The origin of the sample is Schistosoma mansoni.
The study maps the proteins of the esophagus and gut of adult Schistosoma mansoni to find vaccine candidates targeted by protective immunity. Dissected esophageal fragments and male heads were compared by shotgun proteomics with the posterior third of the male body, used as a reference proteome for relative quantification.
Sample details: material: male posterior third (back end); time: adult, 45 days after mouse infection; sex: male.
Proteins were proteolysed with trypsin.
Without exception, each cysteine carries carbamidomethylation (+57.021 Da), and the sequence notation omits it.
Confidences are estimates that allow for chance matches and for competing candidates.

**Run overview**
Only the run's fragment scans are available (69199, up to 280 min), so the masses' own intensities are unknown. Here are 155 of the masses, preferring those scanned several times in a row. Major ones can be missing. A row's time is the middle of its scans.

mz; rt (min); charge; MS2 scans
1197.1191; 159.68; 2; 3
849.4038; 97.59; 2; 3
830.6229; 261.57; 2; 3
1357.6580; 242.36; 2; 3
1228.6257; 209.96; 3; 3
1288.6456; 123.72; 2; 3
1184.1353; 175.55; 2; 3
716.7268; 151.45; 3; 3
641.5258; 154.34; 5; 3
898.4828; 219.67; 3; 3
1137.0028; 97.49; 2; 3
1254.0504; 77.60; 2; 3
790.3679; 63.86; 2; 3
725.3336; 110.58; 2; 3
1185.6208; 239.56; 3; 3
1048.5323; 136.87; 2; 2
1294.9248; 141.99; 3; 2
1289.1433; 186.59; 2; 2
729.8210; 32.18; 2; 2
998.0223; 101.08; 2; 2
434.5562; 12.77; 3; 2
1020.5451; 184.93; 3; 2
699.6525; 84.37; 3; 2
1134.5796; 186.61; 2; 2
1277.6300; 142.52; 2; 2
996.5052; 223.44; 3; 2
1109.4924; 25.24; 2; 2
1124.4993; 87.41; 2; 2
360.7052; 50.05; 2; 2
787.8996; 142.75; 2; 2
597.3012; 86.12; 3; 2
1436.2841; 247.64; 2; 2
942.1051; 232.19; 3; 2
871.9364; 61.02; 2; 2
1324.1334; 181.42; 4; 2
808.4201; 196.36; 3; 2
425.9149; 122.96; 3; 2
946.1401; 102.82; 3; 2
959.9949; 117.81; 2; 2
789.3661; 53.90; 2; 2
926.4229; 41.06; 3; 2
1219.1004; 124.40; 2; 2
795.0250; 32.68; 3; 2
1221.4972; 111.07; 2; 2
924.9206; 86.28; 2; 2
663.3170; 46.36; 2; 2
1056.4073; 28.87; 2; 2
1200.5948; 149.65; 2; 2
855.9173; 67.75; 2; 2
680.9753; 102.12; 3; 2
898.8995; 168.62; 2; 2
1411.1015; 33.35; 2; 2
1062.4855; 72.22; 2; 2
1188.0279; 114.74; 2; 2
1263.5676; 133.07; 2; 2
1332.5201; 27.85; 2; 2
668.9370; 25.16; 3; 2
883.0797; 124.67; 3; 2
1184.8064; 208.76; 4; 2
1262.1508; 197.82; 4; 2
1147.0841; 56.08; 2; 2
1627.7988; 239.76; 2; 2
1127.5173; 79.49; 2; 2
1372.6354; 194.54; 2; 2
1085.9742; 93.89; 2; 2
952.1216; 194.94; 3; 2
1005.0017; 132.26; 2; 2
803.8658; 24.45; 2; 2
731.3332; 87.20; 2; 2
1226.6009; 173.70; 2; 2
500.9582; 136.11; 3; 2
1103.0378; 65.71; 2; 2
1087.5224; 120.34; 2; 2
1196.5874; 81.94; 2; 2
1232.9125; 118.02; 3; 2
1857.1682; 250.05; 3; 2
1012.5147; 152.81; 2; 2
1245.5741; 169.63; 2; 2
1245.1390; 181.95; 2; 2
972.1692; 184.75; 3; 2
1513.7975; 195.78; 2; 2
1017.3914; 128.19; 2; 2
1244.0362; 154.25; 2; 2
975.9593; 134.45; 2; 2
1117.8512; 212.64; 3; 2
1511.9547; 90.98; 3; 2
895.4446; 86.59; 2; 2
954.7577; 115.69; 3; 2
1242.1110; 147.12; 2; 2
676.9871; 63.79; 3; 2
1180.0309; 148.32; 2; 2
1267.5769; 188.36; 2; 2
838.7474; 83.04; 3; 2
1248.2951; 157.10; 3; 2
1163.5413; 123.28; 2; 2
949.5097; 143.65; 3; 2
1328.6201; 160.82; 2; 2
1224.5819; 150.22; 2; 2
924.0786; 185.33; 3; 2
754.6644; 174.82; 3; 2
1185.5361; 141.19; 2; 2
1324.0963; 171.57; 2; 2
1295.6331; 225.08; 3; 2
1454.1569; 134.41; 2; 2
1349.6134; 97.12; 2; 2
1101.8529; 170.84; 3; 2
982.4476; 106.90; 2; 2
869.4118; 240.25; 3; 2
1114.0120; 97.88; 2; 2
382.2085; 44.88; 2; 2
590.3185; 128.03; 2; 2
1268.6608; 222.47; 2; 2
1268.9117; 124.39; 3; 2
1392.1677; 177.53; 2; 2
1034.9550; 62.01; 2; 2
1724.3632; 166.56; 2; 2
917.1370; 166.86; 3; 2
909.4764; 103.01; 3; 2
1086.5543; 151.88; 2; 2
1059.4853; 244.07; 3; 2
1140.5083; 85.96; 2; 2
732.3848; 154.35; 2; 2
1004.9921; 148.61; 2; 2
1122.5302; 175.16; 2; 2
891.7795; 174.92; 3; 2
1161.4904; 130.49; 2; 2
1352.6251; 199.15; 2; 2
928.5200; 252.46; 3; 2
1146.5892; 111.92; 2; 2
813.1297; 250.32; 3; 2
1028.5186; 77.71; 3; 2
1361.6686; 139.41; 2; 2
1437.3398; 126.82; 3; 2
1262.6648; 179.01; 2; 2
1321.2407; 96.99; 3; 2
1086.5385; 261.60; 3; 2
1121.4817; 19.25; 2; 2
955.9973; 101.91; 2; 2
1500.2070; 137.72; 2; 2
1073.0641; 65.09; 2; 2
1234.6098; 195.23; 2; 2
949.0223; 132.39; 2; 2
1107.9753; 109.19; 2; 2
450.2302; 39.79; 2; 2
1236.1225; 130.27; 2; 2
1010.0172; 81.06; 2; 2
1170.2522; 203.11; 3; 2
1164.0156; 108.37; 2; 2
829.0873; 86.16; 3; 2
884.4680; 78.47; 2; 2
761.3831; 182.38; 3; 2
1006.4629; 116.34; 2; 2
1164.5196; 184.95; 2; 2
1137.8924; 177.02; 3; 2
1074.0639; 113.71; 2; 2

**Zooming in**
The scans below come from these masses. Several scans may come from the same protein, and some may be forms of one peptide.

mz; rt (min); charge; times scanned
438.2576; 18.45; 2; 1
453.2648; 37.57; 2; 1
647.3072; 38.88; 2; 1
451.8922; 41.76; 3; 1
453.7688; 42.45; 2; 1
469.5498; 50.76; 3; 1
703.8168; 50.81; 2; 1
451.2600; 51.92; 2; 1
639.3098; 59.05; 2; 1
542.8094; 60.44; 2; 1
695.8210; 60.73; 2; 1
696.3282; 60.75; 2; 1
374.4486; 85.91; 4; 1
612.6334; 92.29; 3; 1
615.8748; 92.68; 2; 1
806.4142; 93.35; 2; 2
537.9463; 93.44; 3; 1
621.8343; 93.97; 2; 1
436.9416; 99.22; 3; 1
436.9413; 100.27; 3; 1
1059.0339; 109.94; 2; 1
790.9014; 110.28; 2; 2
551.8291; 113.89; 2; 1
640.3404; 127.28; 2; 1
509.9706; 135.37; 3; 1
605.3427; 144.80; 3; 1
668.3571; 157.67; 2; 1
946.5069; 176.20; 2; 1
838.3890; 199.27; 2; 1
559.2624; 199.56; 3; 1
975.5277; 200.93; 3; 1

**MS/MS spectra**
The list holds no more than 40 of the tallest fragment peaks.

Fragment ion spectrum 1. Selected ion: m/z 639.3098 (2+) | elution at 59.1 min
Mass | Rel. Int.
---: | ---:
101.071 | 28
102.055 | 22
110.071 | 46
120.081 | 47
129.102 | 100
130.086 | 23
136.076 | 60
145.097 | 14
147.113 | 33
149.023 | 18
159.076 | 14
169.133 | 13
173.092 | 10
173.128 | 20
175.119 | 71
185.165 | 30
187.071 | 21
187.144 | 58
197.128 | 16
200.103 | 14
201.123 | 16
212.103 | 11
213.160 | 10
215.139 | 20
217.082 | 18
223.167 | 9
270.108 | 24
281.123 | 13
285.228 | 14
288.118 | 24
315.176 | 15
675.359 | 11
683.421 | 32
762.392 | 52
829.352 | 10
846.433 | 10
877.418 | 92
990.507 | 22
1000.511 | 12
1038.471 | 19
Rank 1: ADTIDSQQLMR
Assignment confidence: secure, 99%
Marked peaks: y1 = 175.119 | y5 = 675.359 | y6 = 762.392 | y7 = 877.418 | y8 = 990.507 | b2 = 187.071 | b3 = 288.118 | b3-H2O = 270.108 | a2 = 159.076 | immonium Q = 101.071

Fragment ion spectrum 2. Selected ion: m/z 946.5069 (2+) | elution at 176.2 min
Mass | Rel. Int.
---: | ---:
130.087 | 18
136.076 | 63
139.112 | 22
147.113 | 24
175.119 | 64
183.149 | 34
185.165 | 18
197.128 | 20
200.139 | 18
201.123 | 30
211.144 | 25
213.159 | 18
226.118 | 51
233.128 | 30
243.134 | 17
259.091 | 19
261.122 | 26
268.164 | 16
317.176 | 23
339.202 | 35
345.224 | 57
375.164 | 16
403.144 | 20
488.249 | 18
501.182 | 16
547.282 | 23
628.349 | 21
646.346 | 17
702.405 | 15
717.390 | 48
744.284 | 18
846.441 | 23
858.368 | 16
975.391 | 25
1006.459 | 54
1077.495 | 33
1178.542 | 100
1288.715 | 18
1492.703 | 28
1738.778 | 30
Rank 1: YPIETPYNLVAEELIK
Assignment confidence: probable, 90%
Marked peaks: y1 = 147.113 | y6 = 702.405 | y11 = 1288.715 | b2 = 261.122 | y1-NH3 = 130.087 | a2 = 233.128 | immonium Y = 136.076

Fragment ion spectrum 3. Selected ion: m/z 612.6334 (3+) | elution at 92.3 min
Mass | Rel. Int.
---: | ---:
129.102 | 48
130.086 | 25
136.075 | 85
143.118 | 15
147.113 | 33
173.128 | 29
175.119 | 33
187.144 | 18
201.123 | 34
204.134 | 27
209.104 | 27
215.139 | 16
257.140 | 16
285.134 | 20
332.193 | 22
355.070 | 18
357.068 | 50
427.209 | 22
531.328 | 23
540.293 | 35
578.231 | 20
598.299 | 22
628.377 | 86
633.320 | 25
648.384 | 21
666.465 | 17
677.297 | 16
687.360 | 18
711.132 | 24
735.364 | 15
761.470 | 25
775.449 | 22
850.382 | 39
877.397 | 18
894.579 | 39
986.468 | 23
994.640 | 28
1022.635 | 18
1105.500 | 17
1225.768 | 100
Rank 1: HAFALFYPDNHNVYK
Assignment confidence: probable, 90%
Marked peaks: y1 = 147.113 | y8 = 986.468 | b2 = 209.104 | b4 = 427.209 | b5 = 540.293 | b6 = 687.360 | y1-H2O = 129.102 | y1-NH3 = 130.086 | int PDNHN = 578.231 | int PDNHNV = 677.297 | immonium Y = 136.075

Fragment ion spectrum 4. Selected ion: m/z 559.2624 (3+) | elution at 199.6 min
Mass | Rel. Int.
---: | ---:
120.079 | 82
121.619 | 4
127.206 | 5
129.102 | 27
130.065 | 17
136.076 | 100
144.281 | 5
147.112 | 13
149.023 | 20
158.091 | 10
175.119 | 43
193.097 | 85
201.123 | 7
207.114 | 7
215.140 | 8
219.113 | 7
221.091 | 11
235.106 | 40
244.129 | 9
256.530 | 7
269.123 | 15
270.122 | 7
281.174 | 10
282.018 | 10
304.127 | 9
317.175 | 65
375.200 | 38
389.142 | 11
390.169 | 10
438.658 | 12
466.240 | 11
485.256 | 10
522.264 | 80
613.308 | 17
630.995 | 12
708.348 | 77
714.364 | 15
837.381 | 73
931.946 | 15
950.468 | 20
Rank 1: GYDFSGVIEWFAER
Assignment confidence: secure, 99%
Marked peaks: y1 = 175.119 | y3 = 375.200 | y4 = 522.264 | y5 = 708.348 | y6 = 837.381 | y7 = 950.468 | b2 = 221.091 | y1-NH3 = 158.091 | a2 = 193.097 | int FS-CO = 207.114 | int FA = 219.113 | int FS = 235.106 | int SGV = 244.129 | immonium F = 120.079 | immonium Y = 136.076

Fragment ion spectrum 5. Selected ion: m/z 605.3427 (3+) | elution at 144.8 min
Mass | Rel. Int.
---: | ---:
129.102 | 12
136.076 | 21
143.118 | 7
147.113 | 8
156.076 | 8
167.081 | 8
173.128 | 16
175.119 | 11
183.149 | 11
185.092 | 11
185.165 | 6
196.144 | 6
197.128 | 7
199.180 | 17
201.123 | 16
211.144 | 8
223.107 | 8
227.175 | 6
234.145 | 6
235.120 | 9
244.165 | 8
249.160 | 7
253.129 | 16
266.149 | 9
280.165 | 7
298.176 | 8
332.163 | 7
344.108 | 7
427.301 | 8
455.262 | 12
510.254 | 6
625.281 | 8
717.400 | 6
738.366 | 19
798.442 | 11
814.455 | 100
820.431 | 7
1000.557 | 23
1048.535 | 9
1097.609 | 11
Rank 1: QILLGIQDLLDHPNPK
Assignment confidence: probable, 90%
Marked peaks: y1 = 147.113 | y2 = 244.165 | y4 = 455.262 | y7 = 820.431 | y9 = 1048.535 | y1-H2O = 129.102
Likely co-fragmented peptide: IPSVPIANPFR [z=2] - y1 = 175.119 | b2 = 211.144 | b3 = 298.176 | y6 = 717.400 | y7 = 814.455 | y9 = 1000.557 | y10 = 1097.609

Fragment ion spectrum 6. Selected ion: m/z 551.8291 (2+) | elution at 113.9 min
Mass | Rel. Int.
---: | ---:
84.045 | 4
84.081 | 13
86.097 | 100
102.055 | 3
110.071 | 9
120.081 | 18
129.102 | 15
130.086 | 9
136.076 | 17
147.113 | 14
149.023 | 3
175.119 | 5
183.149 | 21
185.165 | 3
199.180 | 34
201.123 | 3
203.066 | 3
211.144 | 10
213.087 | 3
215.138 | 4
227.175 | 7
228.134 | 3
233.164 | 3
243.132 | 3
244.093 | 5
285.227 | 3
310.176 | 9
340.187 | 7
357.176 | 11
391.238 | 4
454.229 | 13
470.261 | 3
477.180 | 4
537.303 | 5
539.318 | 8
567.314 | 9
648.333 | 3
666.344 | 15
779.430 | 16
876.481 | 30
Rank 1: LLPLENLYK
Assignment confidence: secure, 99%
Marked peaks: y1 = 147.113 | y2 = 310.176 | y4 = 537.303 | y5 = 666.344 | y6 = 779.430 | y7 = 876.481 | b2 = 227.175 | y1-H2O = 129.102 | y1-NH3 = 130.086 | y5-H2O = 648.333 | a2 = 199.180 | int LP-CO = 183.149 | int LP = 211.144 | int LE-CO = 215.138 | int NL = 228.134 | int LE = 243.132 | int EN = 244.093 | int PLE = 340.187 | int LEN = 357.176 | int PLEN = 454.229 | int LENL = 470.261 | int PLENL = 567.314 | immonium E-H2O = 84.045 | immonium K-NH3 = 84.081 | immonium L/I = 86.097 | immonium E = 102.055 | immonium Y = 136.076

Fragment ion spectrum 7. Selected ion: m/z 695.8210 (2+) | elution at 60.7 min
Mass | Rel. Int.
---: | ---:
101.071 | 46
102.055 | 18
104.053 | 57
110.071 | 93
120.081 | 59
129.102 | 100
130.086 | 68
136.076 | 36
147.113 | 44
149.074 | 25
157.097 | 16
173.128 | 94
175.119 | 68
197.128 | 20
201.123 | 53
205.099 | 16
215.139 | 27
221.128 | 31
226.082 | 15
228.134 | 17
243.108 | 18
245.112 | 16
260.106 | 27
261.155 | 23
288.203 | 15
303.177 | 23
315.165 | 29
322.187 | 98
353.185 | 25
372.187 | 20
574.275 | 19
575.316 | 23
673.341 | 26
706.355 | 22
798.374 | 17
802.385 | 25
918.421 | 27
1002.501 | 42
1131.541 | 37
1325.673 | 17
Rank 1: MQESLEVHDFR
Assignment confidence: secure, 99%
Marked peaks: y1 = 175.119 | y2 = 322.187 | y4 = 574.275 | y5 = 673.341 | y6 = 802.385 | y8 = 1002.501 | y9 = 1131.541 | b2 = 260.106 | immonium Q = 101.071 | immonium E = 102.055 | immonium M = 104.053 | immonium H = 110.071 | immonium F = 120.081

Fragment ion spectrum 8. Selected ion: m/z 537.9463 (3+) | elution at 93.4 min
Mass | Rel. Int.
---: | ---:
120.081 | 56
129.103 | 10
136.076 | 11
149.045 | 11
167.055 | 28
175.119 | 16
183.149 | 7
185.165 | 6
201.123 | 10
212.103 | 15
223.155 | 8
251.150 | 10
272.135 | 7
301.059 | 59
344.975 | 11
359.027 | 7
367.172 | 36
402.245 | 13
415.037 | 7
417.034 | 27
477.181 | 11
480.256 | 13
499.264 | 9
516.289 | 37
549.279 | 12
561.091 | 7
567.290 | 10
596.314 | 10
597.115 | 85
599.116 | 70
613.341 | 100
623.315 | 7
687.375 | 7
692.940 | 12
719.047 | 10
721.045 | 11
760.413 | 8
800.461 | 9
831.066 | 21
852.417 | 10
Rank 1: TQHISIGDFPNINR
Assignment confidence: secure, 99%
Marked peaks: y1 = 175.119 | y3 = 402.245 | y4 = 516.289 | y5 = 613.341 | y6 = 760.413 | b3 = 367.172 | b4 = 480.256 | b5 = 567.290 | b8 = 852.417 | y2-NH3 = 272.135 | y4-NH3 = 499.264 | y5-NH3 = 596.314 | b2-H2O = 212.103 | b5-H2O = 549.279 | int IS = 201.123 | int HI-CO = 223.155 | int HI = 251.150 | immonium F = 120.081

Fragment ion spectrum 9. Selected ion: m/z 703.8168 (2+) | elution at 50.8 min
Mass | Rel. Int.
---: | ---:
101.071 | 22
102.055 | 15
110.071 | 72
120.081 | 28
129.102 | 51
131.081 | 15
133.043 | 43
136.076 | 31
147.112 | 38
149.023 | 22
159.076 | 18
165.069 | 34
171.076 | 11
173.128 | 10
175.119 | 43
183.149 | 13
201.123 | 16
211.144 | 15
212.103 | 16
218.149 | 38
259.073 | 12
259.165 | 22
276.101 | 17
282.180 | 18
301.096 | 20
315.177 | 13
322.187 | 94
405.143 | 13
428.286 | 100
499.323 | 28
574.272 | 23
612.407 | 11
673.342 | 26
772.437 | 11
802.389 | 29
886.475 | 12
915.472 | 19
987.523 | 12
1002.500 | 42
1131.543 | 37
Against scan 7, this peptide measures about 15.99 Da heavier. Recurring here: scan 7's y1, y2, y4, y5, y6, y8 and y9. Moved by the same mass: scan 7's b2 to 276.101.
Rank 1: M[Oxidation]QESLEVHDFR
Assignment confidence: probable, 90%
Marked peaks: y1 = 175.119 | y2 = 322.187 | y4 = 574.272 | y5 = 673.342 | y6 = 802.389 | y7 = 915.472 | y8 = 1002.500 | y9 = 1131.543 | b2 = 276.101 | b3 = 405.143 | b2-CH4SO = 212.103 | b2-NH3 = 259.073 | int SL-CO = 173.128 | int SL = 201.123 | immonium Q = 101.071 | immonium E = 102.055 | immonium H = 110.071 | immonium F = 120.081

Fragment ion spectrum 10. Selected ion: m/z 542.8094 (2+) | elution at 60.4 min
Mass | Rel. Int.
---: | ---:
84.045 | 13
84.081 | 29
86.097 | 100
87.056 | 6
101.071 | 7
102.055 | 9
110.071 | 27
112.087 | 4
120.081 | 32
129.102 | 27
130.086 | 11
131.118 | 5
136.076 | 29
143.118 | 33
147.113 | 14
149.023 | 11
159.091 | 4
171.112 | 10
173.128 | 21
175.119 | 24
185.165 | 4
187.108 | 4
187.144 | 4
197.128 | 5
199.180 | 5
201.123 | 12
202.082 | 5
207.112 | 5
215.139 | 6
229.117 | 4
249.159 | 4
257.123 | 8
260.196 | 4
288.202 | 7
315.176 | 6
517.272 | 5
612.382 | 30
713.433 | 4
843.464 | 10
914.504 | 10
Rank 1: GISNTPINLR
Assignment confidence: secure, 99%
Marked peaks: y1 = 175.119 | y2 = 288.202 | y5 = 612.382 | y6 = 713.433 | y8 = 914.504 | b2 = 171.112 | a2 = 143.118 | immonium L/I = 86.097 | immonium N = 87.056 | immonium R-NH3 = 112.087

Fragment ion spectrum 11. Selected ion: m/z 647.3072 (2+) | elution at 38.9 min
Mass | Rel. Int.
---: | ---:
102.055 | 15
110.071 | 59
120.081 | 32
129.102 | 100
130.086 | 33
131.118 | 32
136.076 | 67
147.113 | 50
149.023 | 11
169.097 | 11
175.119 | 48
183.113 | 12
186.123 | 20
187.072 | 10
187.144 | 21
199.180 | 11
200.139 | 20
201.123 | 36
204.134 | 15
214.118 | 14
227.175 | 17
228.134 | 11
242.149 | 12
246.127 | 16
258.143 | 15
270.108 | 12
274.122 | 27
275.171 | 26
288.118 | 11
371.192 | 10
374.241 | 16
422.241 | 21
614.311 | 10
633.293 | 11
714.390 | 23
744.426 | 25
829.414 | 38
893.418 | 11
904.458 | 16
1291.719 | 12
Against scan 1, this peptide measures about 15.99 Da heavier. Shared peaks include that scan's b2, b3 and y1. Shifted by that mass: scan 1's y7 to 893.418.
Rank 1: ADTIDSQQLM[Oxidation]R
Assignment confidence: probable, 90%
Marked peaks: y1 = 175.119 | y7 = 893.418 | b2 = 187.072 | b3 = 288.118 | y6-CH4SO = 714.390 | y7-CH4SO = 829.414 | b3-H2O = 270.108

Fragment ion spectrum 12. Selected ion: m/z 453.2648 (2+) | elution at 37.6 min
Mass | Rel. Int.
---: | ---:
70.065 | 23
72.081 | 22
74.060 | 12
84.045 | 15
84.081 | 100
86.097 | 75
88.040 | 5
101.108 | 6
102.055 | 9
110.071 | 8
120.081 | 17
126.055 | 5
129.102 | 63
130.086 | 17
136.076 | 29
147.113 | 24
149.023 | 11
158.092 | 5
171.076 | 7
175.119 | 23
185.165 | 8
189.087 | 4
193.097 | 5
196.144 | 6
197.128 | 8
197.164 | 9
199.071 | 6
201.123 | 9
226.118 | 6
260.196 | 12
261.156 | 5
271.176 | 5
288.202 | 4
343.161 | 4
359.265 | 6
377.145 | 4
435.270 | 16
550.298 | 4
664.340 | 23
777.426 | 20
Rank 1: KLNDFIR
Assignment confidence: secure, 99%
Marked peaks: y1 = 175.119 | y2 = 288.202 | y3 = 435.270 | y4 = 550.298 | y5 = 664.340 | y6 = 777.426 | y1-NH3 = 158.092 | y2-NH3 = 271.176 | a1 = 101.108 | int LND = 343.161 | int NDF = 377.145 | immonium K-NH3 = 84.081 | immonium L/I = 86.097 | immonium D = 88.040 | immonium F = 120.081

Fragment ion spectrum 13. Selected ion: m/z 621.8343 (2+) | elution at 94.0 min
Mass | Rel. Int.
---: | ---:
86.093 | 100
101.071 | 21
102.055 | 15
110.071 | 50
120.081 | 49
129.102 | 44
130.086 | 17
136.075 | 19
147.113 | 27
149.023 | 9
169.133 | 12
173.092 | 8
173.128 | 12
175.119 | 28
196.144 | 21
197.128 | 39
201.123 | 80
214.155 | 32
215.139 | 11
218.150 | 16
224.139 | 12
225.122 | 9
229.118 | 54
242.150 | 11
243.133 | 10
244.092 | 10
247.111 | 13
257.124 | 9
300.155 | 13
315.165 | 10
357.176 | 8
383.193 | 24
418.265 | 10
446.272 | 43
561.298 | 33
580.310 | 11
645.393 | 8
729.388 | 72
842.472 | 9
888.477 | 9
Rank 1: DLATLPAN[Deamidated]GTLR
Assignment confidence: secure, 99%
Marked peaks: y1 = 175.119 | y4 = 446.272 | y5 = 561.298 | y7 = 729.388 | y8 = 842.472 | b2 = 229.118 | b3 = 300.155 | b4-H2O = 383.193 | a2 = 201.123 | int AN[Deamidated]G = 244.092

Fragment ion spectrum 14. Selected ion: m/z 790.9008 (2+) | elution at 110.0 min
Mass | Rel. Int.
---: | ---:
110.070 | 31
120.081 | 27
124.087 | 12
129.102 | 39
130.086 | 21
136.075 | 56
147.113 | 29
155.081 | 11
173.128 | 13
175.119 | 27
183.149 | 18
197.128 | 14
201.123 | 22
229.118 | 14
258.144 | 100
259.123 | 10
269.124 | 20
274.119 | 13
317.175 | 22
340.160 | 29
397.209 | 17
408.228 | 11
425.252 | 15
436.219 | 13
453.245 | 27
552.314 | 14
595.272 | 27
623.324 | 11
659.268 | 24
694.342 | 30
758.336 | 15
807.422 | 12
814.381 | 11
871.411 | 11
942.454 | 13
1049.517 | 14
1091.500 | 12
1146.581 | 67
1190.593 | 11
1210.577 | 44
Rank 1: SGIIPGNALVM[Oxidation]DYSK
Assignment confidence: secure, 99%
Marked peaks: y1 = 147.113 | y3 = 397.209 | y5 = 659.268 | y6 = 758.336 | y7 = 871.411 | y7^2 = 436.219 | y8 = 942.454 | y11 = 1210.577 | b3 = 258.144 | y1-H2O = 129.102 | y1-NH3 = 130.086 | y5-CH4SO = 595.272 | y6-CH4SO = 694.342 | y7-CH4SO = 807.422 | y10-CH4SO = 1049.517 | y11-CH4SO = 1146.581 | int PGN = 269.124 | int PGNA = 340.160 | int PGNAL = 453.245 | int PGNALV = 552.314 | immonium Y = 136.075

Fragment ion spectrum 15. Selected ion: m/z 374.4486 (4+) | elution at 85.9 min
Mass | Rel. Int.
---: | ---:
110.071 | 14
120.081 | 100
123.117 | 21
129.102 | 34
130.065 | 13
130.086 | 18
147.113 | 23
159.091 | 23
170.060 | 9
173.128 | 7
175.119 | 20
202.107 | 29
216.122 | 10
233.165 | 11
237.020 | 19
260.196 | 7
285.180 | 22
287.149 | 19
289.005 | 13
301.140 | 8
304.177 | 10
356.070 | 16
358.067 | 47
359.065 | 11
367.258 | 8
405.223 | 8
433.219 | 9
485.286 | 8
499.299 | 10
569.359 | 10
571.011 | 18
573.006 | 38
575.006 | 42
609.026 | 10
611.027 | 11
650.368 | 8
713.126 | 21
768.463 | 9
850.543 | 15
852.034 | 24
Rank 1: FREPWDKEFLK
Assignment confidence: probable, 90%
Marked peaks: y1 = 147.113 | y2 = 260.196 | b2 = 304.177 | b3 = 433.219 | y1-H2O = 129.102 | y1-NH3 = 130.086 | b2-NH3 = 287.149 | a3 = 405.223 | immonium F = 120.081 | immonium W = 159.091

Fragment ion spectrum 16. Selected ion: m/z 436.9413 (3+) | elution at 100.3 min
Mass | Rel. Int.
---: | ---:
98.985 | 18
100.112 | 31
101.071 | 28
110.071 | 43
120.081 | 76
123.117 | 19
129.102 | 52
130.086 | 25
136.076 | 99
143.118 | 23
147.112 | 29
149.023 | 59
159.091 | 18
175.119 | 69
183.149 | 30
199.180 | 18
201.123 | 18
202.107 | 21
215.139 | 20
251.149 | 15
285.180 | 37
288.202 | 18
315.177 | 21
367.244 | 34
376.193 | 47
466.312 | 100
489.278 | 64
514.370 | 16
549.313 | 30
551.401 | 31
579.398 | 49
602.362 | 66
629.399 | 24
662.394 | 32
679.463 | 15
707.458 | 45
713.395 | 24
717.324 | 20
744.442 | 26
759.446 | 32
Rank 1: RPLVLQLINSR
Assignment confidence: secure, 99%
Marked peaks: y1 = 175.119 | y3 = 376.193 | y4 = 489.278 | y5 = 602.362 | b3 = 367.244 | b4 = 466.312 | b5 = 579.398 | b6 = 707.458 | y6-NH3 = 713.395 | a5 = 551.401 | a6 = 679.463 | immonium Q = 101.071

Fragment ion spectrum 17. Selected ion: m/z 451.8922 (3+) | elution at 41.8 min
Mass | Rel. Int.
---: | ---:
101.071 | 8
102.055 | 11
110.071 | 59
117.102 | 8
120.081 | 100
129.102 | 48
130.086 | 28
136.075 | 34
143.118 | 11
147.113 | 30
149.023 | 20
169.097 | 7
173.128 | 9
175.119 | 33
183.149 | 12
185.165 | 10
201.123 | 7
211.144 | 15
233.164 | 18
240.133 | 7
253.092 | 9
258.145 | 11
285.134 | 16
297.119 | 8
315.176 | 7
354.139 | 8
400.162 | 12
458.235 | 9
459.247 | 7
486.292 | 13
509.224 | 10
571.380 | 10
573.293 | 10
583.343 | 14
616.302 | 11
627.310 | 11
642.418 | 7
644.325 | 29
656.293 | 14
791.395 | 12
Rank 1: FHDFHSPPLEK
Assignment confidence: secure, 99%
Marked peaks: y1 = 147.113 | y4 = 486.292 | y5 = 583.343 | b2 = 285.134 | b3 = 400.162 | y1-H2O = 129.102 | y1-NH3 = 130.086 | y2-H2O = 258.145 | int PL-CO = 183.149 | int PL = 211.144 | int HD = 253.092 | immonium E = 102.055 | immonium H = 110.071 | immonium F = 120.081

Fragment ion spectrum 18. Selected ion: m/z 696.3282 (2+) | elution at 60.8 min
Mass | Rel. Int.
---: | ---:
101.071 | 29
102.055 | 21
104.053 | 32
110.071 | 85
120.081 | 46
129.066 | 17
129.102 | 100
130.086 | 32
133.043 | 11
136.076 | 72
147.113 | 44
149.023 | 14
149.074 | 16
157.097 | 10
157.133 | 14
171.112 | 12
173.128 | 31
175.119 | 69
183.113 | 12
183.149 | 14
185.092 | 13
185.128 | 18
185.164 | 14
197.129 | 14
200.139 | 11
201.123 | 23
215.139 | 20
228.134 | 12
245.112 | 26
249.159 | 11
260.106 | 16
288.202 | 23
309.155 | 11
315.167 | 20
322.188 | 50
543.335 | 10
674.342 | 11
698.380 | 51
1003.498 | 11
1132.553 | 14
Rank 1: unidentified

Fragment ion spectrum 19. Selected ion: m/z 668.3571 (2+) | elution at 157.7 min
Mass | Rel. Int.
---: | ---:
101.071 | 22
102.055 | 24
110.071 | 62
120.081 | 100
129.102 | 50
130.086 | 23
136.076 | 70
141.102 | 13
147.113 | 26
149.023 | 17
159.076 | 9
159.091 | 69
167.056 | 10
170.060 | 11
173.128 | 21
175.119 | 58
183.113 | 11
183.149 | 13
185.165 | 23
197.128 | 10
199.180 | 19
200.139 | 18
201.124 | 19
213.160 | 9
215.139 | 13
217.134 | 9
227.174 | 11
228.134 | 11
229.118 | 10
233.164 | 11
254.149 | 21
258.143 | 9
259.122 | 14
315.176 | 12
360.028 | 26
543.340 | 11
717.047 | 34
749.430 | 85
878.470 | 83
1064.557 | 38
Rank 1: GTLWEGGLFSLR
Assignment confidence: probable, 90%
Marked peaks: y1 = 175.119 | y7 = 749.430 | y8 = 878.470 | y9 = 1064.557 | b2 = 159.076 | b3-H2O = 254.149 | int SL-CO = 173.128 | int SL-H2O = 183.113 | int TL-H2O = 197.128 | int SL = 201.124 | int TL = 215.139 | int GGL = 228.134 | immonium E = 102.055 | immonium F = 120.081 | immonium W = 159.091

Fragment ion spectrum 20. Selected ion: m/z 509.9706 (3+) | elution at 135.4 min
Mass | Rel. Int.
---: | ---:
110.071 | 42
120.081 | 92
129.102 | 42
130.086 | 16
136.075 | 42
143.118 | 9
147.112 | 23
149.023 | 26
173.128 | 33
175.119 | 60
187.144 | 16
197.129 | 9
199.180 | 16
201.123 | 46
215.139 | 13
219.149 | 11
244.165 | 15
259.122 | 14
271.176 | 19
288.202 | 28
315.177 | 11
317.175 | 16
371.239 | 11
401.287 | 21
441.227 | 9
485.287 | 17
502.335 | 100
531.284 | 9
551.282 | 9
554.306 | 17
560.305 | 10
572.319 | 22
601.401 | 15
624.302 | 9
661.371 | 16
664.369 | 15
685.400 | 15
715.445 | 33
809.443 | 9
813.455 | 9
Rank 1: KGWLSLQNVTLLR
Assignment confidence: secure, 99%
Marked peaks: y1 = 175.119 | y2 = 288.202 | y3 = 401.287 | y4 = 502.335 | y5 = 601.401 | y6 = 715.445 | b4 = 485.287 | b5 = 572.319 | b6 = 685.400 | b7 = 813.455 | y2-NH3 = 271.176 | b5-H2O = 554.306

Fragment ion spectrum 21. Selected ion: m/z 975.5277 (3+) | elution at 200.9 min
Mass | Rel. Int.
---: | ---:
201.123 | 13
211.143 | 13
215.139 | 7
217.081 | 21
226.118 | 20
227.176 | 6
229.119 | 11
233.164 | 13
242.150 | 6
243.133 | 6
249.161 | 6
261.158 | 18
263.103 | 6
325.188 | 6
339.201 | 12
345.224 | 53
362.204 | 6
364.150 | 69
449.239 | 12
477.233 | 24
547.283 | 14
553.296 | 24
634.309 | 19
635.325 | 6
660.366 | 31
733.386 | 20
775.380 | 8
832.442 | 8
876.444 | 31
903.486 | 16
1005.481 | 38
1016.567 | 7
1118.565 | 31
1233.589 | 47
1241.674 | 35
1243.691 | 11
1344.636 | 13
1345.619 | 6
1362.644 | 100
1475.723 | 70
Rank 1: LQDAFSSLGVPLNLDLPQIAVVGSQSAGK
Assignment confidence: probable, 90%
Marked peaks: y4 = 362.204 | y7 = 634.309 | y8 = 733.386 | y9 = 832.442 | y10 = 903.486 | y11 = 1016.567 | y13 = 1241.674 | b2 = 242.150

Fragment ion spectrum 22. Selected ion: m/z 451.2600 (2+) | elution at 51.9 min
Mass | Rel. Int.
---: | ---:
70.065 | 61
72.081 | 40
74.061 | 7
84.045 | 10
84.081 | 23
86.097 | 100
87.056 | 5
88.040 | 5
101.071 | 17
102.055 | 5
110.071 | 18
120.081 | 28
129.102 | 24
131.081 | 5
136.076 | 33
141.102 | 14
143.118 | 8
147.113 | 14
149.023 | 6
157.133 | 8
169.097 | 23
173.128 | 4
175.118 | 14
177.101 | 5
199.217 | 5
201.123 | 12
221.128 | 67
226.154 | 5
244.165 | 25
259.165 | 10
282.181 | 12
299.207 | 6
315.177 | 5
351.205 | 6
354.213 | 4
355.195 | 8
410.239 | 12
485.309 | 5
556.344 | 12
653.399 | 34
Rank 1: TFPALQPK
Assignment confidence: secure, 99%
Marked peaks: y1 = 147.113 | y2 = 244.165 | y4 = 485.309 | y5 = 556.344 | y6 = 653.399 | y1-H2O = 129.102 | y2-H2O = 226.154 | y3-H2O = 354.213 | y3-NH3 = 355.195 | a1 = 74.061 | a2 = 221.128 | int PA-CO = 141.102 | int PA = 169.097 | int PAL = 282.181 | int PALQ = 410.239 | immonium P = 70.065 | immonium Q-NH3 = 84.045 | immonium K-NH3 = 84.081 | immonium L/I = 86.097 | immonium Q = 101.071 | immonium F = 120.081

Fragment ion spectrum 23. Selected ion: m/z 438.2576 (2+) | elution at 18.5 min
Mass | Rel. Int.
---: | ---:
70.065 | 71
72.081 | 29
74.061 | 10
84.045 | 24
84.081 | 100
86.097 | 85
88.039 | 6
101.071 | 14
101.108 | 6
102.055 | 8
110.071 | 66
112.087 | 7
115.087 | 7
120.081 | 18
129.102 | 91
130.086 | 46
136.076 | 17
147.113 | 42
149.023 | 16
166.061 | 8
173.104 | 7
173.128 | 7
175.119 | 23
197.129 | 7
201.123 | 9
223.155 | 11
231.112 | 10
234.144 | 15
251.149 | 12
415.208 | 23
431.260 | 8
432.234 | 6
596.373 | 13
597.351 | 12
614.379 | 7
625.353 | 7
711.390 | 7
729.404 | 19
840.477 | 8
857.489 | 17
Rank 1: QFRPLSK
Assignment confidence: secure, 98%
Marked peaks: y1 = 147.113 | y2 = 234.144 | b3 = 432.234 | b6 = 729.404 | y1-H2O = 129.102 | y1-NH3 = 130.086 | b3-NH3 = 415.208 | b5-NH3 = 625.353 | b6-H2O = 711.390 | a1 = 101.071 | immonium P = 70.065 | immonium Q-NH3 = 84.045 | immonium K-NH3 = 84.081 | immonium L/I = 86.097 | immonium K = 101.108 | immonium R-NH3 = 112.087 | immonium F = 120.081

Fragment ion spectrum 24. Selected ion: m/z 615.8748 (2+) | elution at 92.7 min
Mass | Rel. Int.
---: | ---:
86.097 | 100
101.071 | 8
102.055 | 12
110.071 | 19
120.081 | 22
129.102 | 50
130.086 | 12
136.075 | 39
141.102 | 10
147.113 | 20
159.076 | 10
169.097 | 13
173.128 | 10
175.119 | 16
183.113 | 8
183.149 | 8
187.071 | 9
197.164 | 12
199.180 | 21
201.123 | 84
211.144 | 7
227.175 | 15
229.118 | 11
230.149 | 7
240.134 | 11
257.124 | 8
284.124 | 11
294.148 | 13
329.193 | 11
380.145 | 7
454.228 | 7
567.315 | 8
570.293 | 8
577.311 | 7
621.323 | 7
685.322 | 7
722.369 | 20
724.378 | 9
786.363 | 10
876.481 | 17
Rank 1: KLLPLENLYK
Assignment confidence: uncertain, 60%
Lower-ranked matches: something unlisted [uncertain, 40%]
Marked peaks: y1 = 147.113 | y7 = 876.481 | y1-H2O = 129.102 | y1-NH3 = 130.086 | int PLEN = 454.228 | int PLENL = 567.315 | immonium L/I = 86.097 | immonium E = 102.055 | immonium Y = 136.075

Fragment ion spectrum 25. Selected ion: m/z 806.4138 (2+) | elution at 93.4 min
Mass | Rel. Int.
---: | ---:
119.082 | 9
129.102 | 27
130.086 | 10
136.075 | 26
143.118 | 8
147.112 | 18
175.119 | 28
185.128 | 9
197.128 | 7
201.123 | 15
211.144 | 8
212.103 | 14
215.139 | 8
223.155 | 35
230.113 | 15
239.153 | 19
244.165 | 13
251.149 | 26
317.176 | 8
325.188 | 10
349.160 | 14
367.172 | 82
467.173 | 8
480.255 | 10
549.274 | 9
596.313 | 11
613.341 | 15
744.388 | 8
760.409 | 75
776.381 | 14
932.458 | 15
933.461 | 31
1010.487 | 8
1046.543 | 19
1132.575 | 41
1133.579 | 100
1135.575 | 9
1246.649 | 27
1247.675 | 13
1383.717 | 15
Same neutral mass as scan 8, at another charge and at about the same time. Shared peaks include that scan's b3, b4, y1, y5 and y6.
Rank 1: TQHISIGDFPNINR
Assignment confidence: secure, 99%
Marked peaks: y1 = 175.119 | y5 = 613.341 | y6 = 760.409 | y8 = 932.458 | y10 = 1132.575 | b2 = 230.113 | b3 = 367.172 | b4 = 480.255 | y5-NH3 = 596.313 | b2-H2O = 212.103 | b3-H2O = 349.160 | b5-H2O = 549.274 | int PNI = 325.188

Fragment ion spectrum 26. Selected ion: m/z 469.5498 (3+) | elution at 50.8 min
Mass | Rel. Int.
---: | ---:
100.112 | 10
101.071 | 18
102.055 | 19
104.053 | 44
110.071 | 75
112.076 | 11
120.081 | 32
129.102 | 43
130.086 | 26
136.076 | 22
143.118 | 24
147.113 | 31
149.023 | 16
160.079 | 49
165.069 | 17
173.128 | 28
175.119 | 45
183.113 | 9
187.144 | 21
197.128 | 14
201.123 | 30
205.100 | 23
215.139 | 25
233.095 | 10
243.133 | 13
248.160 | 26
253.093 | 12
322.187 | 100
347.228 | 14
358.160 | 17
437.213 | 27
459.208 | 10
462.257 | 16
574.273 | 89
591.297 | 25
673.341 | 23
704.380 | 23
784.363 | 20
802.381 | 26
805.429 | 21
Same neutral mass as scan 9, at another charge and at about the same time. Shared peaks include scan 9's y1, y2, y4, y5 and y6.
Rank 1: M[Oxidation]QESLEVHDFR
Assignment confidence: secure, 99%
Marked peaks: y1 = 175.119 | y2 = 322.187 | y3 = 437.213 | y4 = 574.273 | y5 = 673.341 | y6 = 802.381 | int SL-CO = 173.128 | int SL-H2O = 183.113 | int SL = 201.123 | int LE-CO = 215.139 | int LE = 243.133 | int HD = 253.093 | int ESLE = 459.208 | immonium Q = 101.071 | immonium E = 102.055 | immonium M = 104.053 | immonium H = 110.071 | immonium F = 120.081

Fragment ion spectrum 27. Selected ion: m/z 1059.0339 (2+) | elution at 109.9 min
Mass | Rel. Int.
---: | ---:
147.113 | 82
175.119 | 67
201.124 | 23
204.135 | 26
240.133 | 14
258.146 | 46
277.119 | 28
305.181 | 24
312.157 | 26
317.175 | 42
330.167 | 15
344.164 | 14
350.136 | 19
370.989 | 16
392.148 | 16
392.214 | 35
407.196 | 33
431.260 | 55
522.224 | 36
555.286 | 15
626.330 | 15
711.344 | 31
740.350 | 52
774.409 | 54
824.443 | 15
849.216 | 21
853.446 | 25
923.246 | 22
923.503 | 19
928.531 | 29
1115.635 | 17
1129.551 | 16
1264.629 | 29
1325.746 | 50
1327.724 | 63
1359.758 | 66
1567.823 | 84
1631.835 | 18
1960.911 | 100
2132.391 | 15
Rank 1: SDFESKPM[Oxidation]VLLIGQYSTGK isolated at M+1
Assignment confidence: probable, 85%
Lower-ranked matches: something unlisted [outside chance, 15%]
Marked peaks: y1 = 147.113 | y2 = 204.135 | y3 = 305.181 | y4 = 392.214 | y5 = 555.286 | y7 = 740.350 | y8 = 853.446 | b3 = 350.136 | int PM[Oxidation]V = 344.164 | int DFE = 392.148

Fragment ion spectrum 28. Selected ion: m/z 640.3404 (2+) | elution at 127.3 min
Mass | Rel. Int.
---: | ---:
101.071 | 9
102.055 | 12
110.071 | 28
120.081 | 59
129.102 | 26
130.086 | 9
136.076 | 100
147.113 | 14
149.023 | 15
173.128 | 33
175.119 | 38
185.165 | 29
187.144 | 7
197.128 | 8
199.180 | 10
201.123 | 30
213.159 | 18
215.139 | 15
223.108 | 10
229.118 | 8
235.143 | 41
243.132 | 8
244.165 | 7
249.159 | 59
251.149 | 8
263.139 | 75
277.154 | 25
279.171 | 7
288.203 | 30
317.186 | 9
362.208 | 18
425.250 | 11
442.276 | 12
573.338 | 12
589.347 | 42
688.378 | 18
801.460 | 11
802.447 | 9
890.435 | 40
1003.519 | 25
Rank 1: YLIGEDFPGIR
Assignment confidence: secure, 99%
Marked peaks: y1 = 175.119 | y2 = 288.203 | y4 = 442.276 | y5 = 589.347 | y8 = 890.435 | y9 = 1003.519 | b2 = 277.154 | y4-NH3 = 425.250 | a2 = 249.159 | immonium E = 102.055 | immonium F = 120.081 | immonium Y = 136.076

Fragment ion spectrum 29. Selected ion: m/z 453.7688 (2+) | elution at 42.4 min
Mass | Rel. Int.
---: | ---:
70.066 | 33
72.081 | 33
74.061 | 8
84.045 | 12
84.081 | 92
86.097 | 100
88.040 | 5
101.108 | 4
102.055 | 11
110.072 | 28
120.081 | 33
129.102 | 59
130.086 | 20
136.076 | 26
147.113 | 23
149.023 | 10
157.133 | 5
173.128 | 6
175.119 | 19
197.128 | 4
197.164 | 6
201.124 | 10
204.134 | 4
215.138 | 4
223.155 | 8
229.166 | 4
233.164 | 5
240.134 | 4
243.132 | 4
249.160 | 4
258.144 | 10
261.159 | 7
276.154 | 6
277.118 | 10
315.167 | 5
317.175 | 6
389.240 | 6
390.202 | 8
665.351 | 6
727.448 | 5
Rank 1: KLFELEK
Assignment confidence: probable, 95%
Marked peaks: y1 = 147.113 | y2 = 276.154 | y3 = 389.240 | y5 = 665.351 | y1-H2O = 129.102 | y1-NH3 = 130.086 | y2-H2O = 258.144 | a1 = 101.108 | int LFE = 390.202 | immonium E-H2O = 84.045 | immonium K-NH3 = 84.081 | immonium L/I = 86.097 | immonium E = 102.055 | immonium F = 120.081

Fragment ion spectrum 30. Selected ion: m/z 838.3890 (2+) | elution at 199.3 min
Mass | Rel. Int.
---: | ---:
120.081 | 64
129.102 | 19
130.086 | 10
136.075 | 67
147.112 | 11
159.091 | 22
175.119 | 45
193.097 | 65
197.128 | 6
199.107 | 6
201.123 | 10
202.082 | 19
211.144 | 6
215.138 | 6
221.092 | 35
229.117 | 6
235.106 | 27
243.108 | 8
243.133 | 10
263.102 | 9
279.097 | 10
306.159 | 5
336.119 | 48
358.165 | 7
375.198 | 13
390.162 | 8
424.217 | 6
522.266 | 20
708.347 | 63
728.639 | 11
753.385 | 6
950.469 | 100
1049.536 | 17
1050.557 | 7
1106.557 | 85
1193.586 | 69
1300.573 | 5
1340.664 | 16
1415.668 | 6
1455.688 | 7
The same neutral mass as scan 4, at another charge and at about the same time. The peaks in common include scan 4's b2, y1, y3, y4, y5 and y7.
Rank 1: GYDFSGVIEWFAER
Assignment confidence: secure, 99%
Marked peaks: y1 = 175.119 | y3 = 375.198 | y4 = 522.266 | y5 = 708.347 | y7 = 950.469 | y8 = 1049.536 | y9 = 1106.557 | y10 = 1193.586 | y11 = 1340.664 | y12 = 1455.688 | b2 = 221.092 | b3 = 336.119 | a2 = 193.097 | int IE-CO = 215.138 | int FS = 235.106 | int IE = 243.133 | int DF = 263.102 | int YD = 279.097 | immonium F = 120.081 | immonium Y = 136.075 | immonium W = 159.091

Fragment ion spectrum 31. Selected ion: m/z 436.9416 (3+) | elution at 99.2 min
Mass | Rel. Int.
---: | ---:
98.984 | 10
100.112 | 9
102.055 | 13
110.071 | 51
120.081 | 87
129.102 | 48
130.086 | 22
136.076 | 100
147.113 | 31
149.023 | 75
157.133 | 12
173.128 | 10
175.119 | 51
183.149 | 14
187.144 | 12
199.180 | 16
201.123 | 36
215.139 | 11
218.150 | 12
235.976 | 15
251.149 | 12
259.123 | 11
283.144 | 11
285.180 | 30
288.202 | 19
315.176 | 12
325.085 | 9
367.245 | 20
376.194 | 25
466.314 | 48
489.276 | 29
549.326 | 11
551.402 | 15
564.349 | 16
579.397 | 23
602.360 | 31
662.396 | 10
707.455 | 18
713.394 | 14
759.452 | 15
Same precursor as scan 16. Recurring here: that scan's b3, b4, b5, b6, y1, y3, y4 and y5.
Rank 1: RPLVLQLINSR
Assignment confidence: secure, 99%
Marked peaks: y1 = 175.119 | y3 = 376.194 | y4 = 489.276 | y5 = 602.360 | b3 = 367.245 | b4 = 466.314 | b5 = 579.397 | b6 = 707.455 | y6-NH3 = 713.394 | a5 = 551.402

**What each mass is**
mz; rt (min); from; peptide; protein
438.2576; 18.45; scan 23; QFRPLSK; Eh domain containing/past-1-related (A0A3Q0KGY0)
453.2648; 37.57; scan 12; KLNDFIR; Eh domain containing/past-1-related (A0A3Q0KGY0)
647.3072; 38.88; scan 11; ADTIDSQQLM[Oxidation]R; Eh domain containing/past-1-related (A0A3Q0KGY0)
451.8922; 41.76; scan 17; FHDFHSPPLEK; Eh domain containing/past-1-related (A0A3Q0KGY0)
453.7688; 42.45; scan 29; KLFELEK; Eh domain containing/past-1-related (A0A3Q0KGY0)
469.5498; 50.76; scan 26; M[Oxidation]QESLEVHDFR; Eh domain containing/past-1-related (A0A3Q0KGY0)
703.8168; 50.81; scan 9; M[Oxidation]QESLEVHDFR; Eh domain containing/past-1-related (A0A3Q0KGY0)
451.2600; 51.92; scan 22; TFPALQPK; Eh domain containing/past-1-related (A0A3Q0KGY0)
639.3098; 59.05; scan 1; ADTIDSQQLMR; Eh domain containing/past-1-related (A0A3Q0KGY0)
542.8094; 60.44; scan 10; GISNTPINLR; dynamin GTPase (A0A3Q0KF72)
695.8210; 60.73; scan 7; MQESLEVHDFR; Eh domain containing/past-1-related (A0A3Q0KGY0)
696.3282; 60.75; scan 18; unlabelled; -
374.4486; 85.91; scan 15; FREPWDKEFLK; Eh domain containing/past-1-related (A0A3Q0KGY0)
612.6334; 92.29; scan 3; HAFALFYPDNHNVYK; dynamin GTPase (A0A3Q0KF72)
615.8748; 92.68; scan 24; KLLPLENLYK (uncertain); Eh domain containing/past-1-related (A0A3Q0KGY0), if the peptide is right
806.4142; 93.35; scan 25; TQHISIGDFPNINR; Eh domain containing/past-1-related (A0A3Q0KGY0)
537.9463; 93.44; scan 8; TQHISIGDFPNINR; Eh domain containing/past-1-related (A0A3Q0KGY0)
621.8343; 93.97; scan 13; DLATLPAN[Deamidated]GTLR; Eh domain containing/past-1-related (A0A3Q0KGY0)
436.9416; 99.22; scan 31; RPLVLQLINSR; dynamin GTPase (A0A3Q0KF72)
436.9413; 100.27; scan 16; RPLVLQLINSR; dynamin GTPase (A0A3Q0KF72)
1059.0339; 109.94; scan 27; SDFESKPM[Oxidation]VLLIGQYSTGK isolated at M+1; Eh domain containing/past-1-related (A0A3Q0KGY0)
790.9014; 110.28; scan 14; SGIIPGNALVM[Oxidation]DYSK; Eh domain containing/past-1-related (A0A3Q0KGY0)
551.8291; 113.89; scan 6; LLPLENLYK; Eh domain containing/past-1-related (A0A3Q0KGY0)
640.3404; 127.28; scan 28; YLIGEDFPGIR; Eh domain containing/past-1-related (A0A3Q0KGY0)
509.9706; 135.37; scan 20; KGWLSLQNVTLLR; dynamin GTPase (A0A3Q0KF72)
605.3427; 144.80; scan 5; QILLGIQDLLDHPNPK; SUMO-conjugating enzyme UBC9 (G4VRA7)
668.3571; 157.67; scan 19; GTLWEGGLFSLR; SUMO-conjugating enzyme UBC9 (G4VRA7)
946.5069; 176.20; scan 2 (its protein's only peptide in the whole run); YPIETPYNLVAEELIK; Glycerophosphocholine phosphodiesterase (A0A3Q0KG47) (rests on one peptide)
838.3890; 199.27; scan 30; GYDFSGVIEWFAER; Eh domain containing/past-1-related (A0A3Q0KGY0)
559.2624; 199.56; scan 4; GYDFSGVIEWFAER; Eh domain containing/past-1-related (A0A3Q0KGY0)
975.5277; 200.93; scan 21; LQDAFSSLGVPLNLDLPQIAVVGSQSAGK; dynamin GTPase (A0A3Q0KF72)

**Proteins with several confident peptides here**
- Scans 1, 4, 6, 7, 8, 9, 11, 12, 13, 14, 15, 17, 22, 23, 25, 26, 27, 28, 29 and 30: 15 peptides of Eh domain containing/past-1-related (A0A3Q0KGY0). These scans cover residues 31-69, 75-85, 104-125, 166-179, 219-229, 267-273, 279-297, 343-375 and 444-454 of its 544 residues. Scan 24 may belong here too.
- Scans 3, 10, 16, 20, 21 and 31: 5 peptides of dynamin GTPase (A0A3Q0KF72). These scans cover residues 17-45, 68-78, 115-124, 519-531 and 580-594 of its 829 residues.
- Scans 5 and 19: 2 peptides of SUMO-conjugating enzyme UBC9 (G4VRA7). These scans cover residues 56-67 and 117-132 of its 166 residues.